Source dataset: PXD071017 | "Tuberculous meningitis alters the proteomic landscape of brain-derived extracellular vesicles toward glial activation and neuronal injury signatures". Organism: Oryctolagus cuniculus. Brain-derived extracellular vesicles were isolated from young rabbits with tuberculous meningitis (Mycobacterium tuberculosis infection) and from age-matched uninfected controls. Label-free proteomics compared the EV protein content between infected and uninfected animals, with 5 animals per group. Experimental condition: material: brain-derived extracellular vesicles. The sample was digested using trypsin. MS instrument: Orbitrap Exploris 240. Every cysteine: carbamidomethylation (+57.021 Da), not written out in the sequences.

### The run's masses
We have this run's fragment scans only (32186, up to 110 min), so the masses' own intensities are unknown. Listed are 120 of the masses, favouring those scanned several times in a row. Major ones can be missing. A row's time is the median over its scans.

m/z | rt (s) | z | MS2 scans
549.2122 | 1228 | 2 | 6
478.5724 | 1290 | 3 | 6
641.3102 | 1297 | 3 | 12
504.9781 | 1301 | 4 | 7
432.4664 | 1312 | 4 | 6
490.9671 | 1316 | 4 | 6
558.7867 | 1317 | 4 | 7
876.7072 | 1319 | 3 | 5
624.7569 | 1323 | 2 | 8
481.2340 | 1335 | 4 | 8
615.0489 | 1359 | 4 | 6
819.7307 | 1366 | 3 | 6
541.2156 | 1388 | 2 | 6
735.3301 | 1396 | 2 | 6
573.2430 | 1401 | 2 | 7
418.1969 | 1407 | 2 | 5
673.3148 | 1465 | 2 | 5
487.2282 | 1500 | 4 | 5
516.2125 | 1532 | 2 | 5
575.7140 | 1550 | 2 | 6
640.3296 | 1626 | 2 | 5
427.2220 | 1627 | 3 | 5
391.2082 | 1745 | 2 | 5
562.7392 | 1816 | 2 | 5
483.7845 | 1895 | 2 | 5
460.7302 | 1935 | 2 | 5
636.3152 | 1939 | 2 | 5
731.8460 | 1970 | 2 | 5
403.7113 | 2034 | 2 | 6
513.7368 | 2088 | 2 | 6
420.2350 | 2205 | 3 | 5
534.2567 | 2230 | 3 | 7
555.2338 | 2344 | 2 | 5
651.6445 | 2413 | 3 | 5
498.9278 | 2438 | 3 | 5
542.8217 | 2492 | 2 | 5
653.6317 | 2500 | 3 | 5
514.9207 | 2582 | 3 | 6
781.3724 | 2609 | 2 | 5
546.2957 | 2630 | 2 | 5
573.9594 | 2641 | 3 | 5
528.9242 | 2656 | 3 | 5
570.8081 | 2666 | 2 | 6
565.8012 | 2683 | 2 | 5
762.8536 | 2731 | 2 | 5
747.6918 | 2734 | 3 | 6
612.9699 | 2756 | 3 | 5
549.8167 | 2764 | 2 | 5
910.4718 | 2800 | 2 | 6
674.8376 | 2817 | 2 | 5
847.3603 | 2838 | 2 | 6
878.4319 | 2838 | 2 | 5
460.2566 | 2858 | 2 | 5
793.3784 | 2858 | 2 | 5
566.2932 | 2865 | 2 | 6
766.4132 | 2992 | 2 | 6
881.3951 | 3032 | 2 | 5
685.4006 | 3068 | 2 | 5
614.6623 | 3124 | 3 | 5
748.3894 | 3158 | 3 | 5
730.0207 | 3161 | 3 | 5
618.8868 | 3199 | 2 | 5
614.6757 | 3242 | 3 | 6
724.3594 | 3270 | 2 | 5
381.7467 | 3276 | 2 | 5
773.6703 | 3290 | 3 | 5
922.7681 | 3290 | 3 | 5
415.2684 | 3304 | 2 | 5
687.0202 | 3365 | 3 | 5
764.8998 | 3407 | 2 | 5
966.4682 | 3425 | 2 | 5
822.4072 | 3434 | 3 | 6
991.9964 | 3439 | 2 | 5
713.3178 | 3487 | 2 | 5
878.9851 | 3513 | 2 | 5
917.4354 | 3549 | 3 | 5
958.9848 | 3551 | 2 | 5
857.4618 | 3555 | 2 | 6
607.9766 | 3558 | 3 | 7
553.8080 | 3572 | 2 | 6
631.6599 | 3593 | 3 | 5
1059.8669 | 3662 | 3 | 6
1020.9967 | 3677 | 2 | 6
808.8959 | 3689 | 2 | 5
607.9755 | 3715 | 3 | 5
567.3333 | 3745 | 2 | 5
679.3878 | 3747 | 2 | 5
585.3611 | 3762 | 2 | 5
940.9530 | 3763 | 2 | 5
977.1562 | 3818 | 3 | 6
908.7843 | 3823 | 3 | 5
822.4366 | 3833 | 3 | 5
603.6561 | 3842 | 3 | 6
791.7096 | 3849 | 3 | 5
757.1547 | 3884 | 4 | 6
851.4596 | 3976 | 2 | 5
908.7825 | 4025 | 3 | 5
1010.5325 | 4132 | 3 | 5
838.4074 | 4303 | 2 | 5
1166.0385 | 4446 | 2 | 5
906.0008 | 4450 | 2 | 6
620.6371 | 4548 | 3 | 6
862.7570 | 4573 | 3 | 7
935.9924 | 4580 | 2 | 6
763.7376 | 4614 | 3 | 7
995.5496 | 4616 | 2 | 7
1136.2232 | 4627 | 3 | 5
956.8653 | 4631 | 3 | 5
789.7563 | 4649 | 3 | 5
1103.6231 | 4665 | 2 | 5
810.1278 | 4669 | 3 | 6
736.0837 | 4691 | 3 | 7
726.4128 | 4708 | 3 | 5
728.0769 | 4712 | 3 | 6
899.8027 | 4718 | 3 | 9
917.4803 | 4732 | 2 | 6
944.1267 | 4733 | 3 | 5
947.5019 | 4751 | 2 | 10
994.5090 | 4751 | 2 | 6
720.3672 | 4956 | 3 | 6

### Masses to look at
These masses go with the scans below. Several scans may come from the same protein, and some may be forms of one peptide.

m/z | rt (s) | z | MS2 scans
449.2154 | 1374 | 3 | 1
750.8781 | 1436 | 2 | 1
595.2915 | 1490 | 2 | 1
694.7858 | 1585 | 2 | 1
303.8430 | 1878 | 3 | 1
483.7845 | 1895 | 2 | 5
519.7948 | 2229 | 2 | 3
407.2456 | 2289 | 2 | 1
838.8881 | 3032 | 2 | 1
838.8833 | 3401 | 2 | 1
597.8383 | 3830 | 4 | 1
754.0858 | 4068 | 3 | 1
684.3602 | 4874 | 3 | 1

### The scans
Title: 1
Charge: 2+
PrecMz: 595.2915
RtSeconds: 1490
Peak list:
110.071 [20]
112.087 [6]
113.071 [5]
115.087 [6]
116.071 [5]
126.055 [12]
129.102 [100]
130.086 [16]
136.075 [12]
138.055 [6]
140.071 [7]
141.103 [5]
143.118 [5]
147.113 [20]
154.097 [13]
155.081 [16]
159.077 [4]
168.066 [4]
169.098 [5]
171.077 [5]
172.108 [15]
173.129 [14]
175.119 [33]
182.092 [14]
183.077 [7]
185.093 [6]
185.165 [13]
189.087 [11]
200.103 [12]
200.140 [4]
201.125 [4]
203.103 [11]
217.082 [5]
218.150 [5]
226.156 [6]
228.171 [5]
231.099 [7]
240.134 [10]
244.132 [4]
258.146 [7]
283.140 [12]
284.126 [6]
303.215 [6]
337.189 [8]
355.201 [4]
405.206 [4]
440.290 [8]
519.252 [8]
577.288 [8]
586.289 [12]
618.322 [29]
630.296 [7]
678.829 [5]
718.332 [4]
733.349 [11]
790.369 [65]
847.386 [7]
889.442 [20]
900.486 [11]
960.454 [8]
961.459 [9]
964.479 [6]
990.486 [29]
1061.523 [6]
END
Possible identities: no confident match

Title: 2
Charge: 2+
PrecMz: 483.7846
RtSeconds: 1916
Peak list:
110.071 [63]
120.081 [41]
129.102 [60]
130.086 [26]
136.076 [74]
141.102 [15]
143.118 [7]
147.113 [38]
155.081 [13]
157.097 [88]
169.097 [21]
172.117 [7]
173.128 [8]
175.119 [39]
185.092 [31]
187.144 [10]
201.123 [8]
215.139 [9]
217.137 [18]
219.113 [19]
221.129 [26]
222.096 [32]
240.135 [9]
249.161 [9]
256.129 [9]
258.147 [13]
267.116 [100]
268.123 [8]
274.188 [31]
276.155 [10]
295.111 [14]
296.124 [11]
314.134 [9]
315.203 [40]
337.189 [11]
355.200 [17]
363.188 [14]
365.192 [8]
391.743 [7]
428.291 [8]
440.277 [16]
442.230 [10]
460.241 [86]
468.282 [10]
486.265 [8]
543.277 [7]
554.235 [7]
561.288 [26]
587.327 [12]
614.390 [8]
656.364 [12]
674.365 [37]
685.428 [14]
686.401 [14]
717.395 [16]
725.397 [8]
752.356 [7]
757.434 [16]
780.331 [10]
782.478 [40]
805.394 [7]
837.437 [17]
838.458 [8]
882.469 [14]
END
Possible identities:
1) SPPASVLPAK	99%
Fragment matches:
mz,ion
147.11,y1
315.20,y3
428.29,y4
614.39,y6
685.43,y7
782.48,y8
391.74,y8^2
185.09,b2
129.10,y1-18
130.09,y1-17
201.12,y2-17
157.10,a2
240.14,internal ASV-18
256.13,internal PAS
258.15,internal ASV
355.20,internal PASV
468.28,internal PASVL
Likely co-fragmented peptide: MYLTPSEK (2+), giving y2 276.16, b2 295.11, y3 363.19, y4 460.24, y5 561.29, y7 837.44

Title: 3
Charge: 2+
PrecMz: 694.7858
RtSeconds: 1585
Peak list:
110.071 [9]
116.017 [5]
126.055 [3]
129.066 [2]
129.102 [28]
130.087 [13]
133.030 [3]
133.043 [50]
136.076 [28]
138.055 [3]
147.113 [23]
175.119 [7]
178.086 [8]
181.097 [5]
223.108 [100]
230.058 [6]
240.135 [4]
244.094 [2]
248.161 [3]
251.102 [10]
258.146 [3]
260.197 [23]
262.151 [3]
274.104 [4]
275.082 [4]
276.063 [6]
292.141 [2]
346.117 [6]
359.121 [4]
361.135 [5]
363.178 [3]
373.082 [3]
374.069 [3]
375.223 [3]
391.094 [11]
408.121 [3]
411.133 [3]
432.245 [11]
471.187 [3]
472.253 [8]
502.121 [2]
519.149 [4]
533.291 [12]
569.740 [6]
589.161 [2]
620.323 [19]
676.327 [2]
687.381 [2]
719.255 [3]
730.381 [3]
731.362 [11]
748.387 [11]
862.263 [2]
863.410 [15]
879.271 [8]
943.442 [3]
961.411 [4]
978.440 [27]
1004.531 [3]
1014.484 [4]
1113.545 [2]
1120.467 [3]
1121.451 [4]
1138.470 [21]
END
Possible identities: unidentified

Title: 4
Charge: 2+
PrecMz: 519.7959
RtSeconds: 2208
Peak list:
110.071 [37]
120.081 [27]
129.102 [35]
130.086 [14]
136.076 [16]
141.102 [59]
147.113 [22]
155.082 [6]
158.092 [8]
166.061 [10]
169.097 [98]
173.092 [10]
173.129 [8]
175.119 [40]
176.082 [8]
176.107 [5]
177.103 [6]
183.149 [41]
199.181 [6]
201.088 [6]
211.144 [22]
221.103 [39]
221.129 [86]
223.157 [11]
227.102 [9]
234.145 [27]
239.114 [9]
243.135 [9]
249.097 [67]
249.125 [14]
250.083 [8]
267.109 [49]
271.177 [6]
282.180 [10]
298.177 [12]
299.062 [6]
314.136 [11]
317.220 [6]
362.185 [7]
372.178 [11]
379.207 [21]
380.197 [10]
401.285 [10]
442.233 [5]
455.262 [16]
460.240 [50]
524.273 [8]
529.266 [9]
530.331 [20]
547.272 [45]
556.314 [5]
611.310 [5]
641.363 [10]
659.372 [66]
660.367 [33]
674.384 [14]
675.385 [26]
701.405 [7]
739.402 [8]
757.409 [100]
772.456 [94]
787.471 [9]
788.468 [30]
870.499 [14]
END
Possible identities:
1) APLPLSPESK	99%
Fragment matches:
mz,ion
147.11,y1
234.15,y2
460.24,y4
547.27,y5
757.41,y7
379.21,y7^2
870.50,y8
169.10,b2
282.18,b3
129.10,y1-18
130.09,y1-17
442.23,y4-18
529.27,y5-18
739.40,y7-18
141.10,a2
298.18,internal PLS
314.14,internal SPE
524.27,internal PLSPE
Likely co-fragmented peptide: EHIEELLR (2+), giving y1 175.12, b2 267.11, y3 401.29, y4 530.33, y5 659.37, y6 772.46

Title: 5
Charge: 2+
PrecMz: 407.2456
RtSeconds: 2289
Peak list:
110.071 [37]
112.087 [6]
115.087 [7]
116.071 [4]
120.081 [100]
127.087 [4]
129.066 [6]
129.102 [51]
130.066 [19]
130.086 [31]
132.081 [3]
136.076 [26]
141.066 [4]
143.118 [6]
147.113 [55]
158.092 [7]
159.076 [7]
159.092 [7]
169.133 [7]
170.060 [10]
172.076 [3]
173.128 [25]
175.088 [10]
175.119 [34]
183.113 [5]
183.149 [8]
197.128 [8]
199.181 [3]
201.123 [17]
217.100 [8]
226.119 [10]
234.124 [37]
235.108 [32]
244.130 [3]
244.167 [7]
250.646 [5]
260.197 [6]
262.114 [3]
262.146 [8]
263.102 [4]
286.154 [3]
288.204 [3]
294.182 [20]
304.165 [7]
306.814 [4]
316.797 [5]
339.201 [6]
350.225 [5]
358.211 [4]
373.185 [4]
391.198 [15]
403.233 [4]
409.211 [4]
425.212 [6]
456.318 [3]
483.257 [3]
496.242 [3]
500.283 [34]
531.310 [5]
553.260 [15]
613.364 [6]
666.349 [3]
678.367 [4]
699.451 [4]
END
Possible identities:
1) SIIPVER	95%
Fragment matches:
mz,ion
175.12,y1
304.17,y2
403.23,y3
500.28,y4
250.65,y4^2
613.36,y5
201.12,b2
158.09,y1-17
286.15,y2-18
483.26,y4-17
183.11,b2-18
173.13,a2
112.09,imm R-17

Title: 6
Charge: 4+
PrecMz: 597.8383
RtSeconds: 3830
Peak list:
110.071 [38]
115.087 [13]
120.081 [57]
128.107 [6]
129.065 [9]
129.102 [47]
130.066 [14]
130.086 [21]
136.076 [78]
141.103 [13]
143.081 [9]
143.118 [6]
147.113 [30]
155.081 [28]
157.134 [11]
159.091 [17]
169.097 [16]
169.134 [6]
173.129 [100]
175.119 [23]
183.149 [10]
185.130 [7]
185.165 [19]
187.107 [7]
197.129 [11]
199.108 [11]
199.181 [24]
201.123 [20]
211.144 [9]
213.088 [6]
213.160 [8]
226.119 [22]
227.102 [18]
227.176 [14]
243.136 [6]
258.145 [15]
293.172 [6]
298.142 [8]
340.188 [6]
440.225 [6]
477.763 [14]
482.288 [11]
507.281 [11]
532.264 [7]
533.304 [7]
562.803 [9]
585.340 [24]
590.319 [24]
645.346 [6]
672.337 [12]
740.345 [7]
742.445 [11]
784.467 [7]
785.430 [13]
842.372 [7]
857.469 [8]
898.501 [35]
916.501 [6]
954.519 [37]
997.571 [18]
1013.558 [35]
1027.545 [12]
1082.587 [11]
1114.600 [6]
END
Possible identities:
1) KGSVLLADNVIVPGAPDFLAHVR	90%
Fragment matches:
mz,ion
175.12,y1
482.29,y4
742.45,y6
857.47,y7
954.52,y8
477.76,y8^2
1082.59,y10
590.32,y11^2
784.47,b8
898.50,b9
997.57,b10
169.10,b2-17
226.12,internal PGA
110.07,imm H
120.08,imm F
Likely co-fragmented peptide: ILYTWTPGTLLHYGR (3+), giving b2 227.18, y4 532.26, y5 645.35, y8 916.50, y9 1013.56, y10 1114.60

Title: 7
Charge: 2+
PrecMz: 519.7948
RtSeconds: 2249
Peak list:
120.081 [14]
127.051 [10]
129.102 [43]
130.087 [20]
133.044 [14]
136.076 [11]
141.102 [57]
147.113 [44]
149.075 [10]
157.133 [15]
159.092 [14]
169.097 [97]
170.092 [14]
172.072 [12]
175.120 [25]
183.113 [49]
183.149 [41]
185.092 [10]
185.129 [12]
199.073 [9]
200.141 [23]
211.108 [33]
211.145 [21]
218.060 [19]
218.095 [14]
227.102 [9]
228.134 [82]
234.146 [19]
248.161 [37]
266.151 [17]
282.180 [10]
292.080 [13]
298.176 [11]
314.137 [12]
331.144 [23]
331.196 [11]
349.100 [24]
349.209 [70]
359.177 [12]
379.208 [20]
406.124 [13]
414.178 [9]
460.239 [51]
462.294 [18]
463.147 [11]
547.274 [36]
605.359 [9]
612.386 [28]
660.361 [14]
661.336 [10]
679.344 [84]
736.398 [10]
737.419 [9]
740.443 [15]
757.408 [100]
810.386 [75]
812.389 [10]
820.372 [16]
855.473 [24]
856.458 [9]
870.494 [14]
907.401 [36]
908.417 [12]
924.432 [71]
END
The same precursor as scan 4. Shared peaks include scan 4's b3, y1, y2, y4, y5, y7, y7^2 and y8.
Possible identities:
1) APLPLSPESK	99%
Fragment matches:
mz,ion
147.11,y1
234.15,y2
460.24,y4
547.27,y5
660.36,y6
757.41,y7
379.21,y7^2
870.49,y8
169.10,b2
282.18,b3
129.10,y1-18
130.09,y1-17
141.10,a2
298.18,internal PLS
314.14,internal SPE
Likely co-fragmented peptide: INMCGLTTK (2+), giving b2 228.13, y2 248.16, y3 349.21, b3 359.18, y4 462.29, y6 679.34, y7 810.39, y8 924.43

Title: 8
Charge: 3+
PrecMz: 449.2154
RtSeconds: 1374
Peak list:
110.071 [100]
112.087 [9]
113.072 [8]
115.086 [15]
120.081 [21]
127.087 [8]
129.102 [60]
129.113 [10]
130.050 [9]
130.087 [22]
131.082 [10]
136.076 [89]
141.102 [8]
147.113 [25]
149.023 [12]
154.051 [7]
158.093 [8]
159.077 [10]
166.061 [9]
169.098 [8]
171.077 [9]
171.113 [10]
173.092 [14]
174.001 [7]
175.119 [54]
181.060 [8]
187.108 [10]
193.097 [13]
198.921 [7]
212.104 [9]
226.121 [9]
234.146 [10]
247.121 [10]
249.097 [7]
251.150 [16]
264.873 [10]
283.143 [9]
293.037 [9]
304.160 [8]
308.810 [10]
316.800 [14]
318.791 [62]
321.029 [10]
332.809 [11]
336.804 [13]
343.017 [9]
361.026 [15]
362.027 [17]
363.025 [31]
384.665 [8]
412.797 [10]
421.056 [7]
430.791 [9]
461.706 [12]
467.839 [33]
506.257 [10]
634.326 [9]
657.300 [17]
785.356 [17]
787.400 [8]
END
Possible identities: no confident match

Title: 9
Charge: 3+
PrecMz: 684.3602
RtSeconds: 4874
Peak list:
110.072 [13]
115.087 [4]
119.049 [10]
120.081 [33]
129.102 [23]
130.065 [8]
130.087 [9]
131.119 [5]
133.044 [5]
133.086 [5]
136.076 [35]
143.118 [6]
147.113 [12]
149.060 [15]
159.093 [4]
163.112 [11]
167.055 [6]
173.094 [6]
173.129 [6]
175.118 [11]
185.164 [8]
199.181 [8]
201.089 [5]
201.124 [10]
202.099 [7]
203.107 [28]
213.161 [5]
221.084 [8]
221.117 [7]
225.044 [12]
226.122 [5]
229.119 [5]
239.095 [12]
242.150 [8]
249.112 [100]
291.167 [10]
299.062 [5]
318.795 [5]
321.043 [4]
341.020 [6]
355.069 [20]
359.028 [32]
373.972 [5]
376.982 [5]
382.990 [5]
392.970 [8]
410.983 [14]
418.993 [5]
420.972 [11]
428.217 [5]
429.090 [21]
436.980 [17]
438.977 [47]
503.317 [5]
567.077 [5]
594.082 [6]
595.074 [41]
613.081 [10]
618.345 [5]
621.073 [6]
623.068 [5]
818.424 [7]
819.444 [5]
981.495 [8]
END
Possible identities: unknown

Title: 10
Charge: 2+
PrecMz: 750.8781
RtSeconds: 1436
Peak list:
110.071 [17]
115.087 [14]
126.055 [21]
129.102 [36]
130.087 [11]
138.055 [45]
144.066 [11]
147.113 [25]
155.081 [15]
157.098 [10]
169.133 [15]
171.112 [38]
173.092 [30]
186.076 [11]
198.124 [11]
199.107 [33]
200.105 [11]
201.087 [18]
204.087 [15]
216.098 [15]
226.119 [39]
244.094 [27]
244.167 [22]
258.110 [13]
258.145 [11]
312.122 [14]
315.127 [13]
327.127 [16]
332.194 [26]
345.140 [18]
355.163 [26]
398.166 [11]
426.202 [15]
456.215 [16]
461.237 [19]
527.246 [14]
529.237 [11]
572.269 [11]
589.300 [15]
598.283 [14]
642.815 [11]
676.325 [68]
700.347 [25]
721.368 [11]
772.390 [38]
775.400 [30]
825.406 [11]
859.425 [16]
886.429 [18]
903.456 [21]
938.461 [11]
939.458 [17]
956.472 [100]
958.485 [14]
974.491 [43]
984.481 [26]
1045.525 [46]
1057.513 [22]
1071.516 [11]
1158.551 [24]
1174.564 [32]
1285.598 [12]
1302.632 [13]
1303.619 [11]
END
Possible identities: no reliable match

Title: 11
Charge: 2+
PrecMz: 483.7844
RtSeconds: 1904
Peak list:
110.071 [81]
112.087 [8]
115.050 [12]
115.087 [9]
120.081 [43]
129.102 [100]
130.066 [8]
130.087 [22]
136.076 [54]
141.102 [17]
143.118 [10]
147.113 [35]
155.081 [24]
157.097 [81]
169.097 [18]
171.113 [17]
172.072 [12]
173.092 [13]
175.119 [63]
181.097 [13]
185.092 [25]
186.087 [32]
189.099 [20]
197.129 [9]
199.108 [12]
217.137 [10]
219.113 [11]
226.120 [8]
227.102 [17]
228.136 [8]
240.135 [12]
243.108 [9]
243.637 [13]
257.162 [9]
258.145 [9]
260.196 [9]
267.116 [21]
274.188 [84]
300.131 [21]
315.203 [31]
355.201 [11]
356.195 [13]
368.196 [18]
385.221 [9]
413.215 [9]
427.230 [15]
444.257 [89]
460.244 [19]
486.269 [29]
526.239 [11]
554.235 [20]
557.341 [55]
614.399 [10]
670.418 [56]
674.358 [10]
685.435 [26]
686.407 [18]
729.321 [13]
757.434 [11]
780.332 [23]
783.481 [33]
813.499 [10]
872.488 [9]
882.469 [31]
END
Same precursor as scan 2 and at about the same time. Shared peaks include that scan's b2, y1 and y3.
Possible identities:
1) SPPASVLPAK	90%
Fragment matches:
mz,ion
147.11,y1
315.20,y3
185.09,b2
129.10,y1-18
130.09,y1-17
157.10,a2

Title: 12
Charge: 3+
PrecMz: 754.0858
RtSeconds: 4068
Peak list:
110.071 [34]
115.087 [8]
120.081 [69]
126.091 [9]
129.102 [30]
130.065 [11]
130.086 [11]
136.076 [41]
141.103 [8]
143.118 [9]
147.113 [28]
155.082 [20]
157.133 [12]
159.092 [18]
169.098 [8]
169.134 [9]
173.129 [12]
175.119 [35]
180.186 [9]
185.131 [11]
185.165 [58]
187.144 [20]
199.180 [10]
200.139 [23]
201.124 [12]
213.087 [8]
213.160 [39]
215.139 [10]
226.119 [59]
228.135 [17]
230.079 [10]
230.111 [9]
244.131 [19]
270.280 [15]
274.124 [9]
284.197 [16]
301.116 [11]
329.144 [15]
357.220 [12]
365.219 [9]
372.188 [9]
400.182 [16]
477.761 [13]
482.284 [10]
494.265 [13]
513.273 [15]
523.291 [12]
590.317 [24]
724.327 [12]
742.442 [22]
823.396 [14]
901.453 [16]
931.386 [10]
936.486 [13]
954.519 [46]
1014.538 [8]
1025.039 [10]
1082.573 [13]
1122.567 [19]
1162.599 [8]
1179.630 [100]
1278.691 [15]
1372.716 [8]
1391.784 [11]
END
Compared with scan 6, this peptide measures about 128.09 Da lighter. Recurring here: scan 6's y1, y4, y6, y8, y8^2, y10 and y11^2.
Possible identities:
1) GSVLLADNVIVPGAPDFLAHVR	99%
Fragment matches:
mz,ion
175.12,y1
482.28,y4
742.44,y6
954.52,y8
477.76,y8^2
513.27,y9^2
1082.57,y10
1179.63,y11
590.32,y11^2
1278.69,y12
1391.78,y13
244.13,b3
357.22,b4
1162.60,y11-17
226.12,b3-18
141.10,internal AP-28
155.08,internal PG
169.10,internal AP
185.17,internal VL-28
213.09,internal PD
213.16,internal VL
230.08,internal DN
301.12,internal ADN
329.14,internal DNV
400.18,internal ADNV
110.07,imm H
120.08,imm F

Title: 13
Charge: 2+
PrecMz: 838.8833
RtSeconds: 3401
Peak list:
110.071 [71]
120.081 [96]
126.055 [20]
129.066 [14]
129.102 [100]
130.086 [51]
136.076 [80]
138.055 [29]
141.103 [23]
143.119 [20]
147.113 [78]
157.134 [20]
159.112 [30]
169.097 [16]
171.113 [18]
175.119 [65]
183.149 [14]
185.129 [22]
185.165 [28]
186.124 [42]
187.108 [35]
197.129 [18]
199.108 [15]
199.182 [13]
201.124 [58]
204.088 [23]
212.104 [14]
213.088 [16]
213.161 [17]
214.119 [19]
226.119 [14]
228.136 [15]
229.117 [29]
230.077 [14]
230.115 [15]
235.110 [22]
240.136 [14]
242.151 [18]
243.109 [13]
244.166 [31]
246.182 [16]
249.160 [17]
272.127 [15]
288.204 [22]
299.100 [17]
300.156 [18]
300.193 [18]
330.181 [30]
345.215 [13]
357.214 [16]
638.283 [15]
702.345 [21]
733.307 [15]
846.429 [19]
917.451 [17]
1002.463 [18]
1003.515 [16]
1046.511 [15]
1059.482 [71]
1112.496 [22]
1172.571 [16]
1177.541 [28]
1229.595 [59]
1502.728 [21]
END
Possible identities:
1) DIDGVMEAGDSELTPK	99%
Fragment matches:
mz,ion
147.11,y1
244.17,y2
345.22,y3
846.43,y8
917.45,y9
1046.51,y10
1177.54,y11
229.12,b2
129.10,y1-18
130.09,y1-17
201.12,a2

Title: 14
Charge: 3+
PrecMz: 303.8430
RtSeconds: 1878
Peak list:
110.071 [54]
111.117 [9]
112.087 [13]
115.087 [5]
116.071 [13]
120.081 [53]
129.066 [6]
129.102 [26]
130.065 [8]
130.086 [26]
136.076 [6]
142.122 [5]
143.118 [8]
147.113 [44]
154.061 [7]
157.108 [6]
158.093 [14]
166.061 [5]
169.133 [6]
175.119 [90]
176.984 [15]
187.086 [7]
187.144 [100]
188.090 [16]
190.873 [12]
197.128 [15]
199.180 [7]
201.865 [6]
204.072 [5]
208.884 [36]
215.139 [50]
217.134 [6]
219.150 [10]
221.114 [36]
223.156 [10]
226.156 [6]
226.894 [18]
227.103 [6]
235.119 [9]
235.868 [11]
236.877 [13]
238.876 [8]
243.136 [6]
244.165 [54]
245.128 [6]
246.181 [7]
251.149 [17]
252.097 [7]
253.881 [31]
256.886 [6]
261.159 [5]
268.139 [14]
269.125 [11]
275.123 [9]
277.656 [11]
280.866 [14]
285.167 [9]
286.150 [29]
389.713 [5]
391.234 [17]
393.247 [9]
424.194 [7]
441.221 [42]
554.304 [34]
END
Possible identities:
1) LELLHER	95%
Fragment matches:
mz,ion
175.12,y1
441.22,y3
221.11,y3^2
554.30,y4
277.66,y4^2
243.14,b2
157.11,y1-18
158.09,y1-17
286.15,y2-18
424.19,y3-17
389.71,y6-18^2
215.14,a2
110.07,imm H
112.09,imm R-17

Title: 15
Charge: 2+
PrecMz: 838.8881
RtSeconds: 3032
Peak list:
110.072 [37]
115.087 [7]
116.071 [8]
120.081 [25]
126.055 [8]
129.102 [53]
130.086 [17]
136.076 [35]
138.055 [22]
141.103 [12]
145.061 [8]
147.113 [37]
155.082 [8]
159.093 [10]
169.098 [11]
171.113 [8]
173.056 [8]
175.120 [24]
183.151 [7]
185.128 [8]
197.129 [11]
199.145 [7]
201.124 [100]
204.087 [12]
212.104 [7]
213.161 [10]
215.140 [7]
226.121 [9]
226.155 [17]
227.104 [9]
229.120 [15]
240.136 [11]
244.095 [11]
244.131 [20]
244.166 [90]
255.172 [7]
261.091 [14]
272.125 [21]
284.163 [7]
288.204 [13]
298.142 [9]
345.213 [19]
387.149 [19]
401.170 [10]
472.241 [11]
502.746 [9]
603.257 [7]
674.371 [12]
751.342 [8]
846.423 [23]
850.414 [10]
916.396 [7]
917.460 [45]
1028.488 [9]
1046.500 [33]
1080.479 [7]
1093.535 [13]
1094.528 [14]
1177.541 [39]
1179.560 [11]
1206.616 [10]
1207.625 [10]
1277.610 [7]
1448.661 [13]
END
Same precursor as scan 13, but 6 min earlier. Shared peaks include that scan's b2, y1, y2, y3, y8, y9, y10 and y11.
Possible identities:
1) DIDGVMEAGDSELTPK	99%
Fragment matches:
mz,ion
147.11,y1
244.17,y2
345.21,y3
674.37,y6
846.42,y8
917.46,y9
1046.50,y10
1177.54,y11
1448.66,y14
229.12,b2
401.17,b4
129.10,y1-18
130.09,y1-17
226.16,y2-18
1028.49,y10-18
201.12,a2
145.06,internal DG-28
173.06,internal DG
197.13,internal LT-18
215.14,internal LT
244.10,internal AGD
261.09,internal ME
272.13,internal DGV

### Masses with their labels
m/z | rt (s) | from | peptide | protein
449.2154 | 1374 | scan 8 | not assigned | -
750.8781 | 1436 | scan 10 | not assigned | -
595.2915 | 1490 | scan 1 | not assigned | -
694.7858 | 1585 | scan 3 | not assigned | -
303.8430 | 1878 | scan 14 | LELLHER | CCDC88A
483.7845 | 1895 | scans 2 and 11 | SPPASVLPAK | PTPRZ1
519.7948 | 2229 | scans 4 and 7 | APLPLSPESK | PTPRZ1
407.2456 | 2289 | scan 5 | SIIPVER | PTPRZ1
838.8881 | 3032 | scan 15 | DIDGVMEAGDSELTPK | PTPRZ1
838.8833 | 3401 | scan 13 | DIDGVMEAGDSELTPK | PTPRZ1
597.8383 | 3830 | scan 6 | KGSVLLADNVIVPGAPDFLAHVR | COMT
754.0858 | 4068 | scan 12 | GSVLLADNVIVPGAPDFLAHVR | COMT
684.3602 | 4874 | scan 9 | not assigned | -

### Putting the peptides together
- Scans 2, 4, 5, 7, 11, 13 and 15: 4 peptides of Receptor-type tyrosine-protein phosphatase zeta (PTPRZ1, G1T4Z5). These scans cover residues 1463-1472, 1486-1495, 1534-1549 and 2013-2019 of its 2272 residues.
- Scans 6 and 12: 2 peptides of Catechol O-methyltransferase (COMT, A0A5F9DRQ6). These scans cover residues 211-233 of its 268 residues.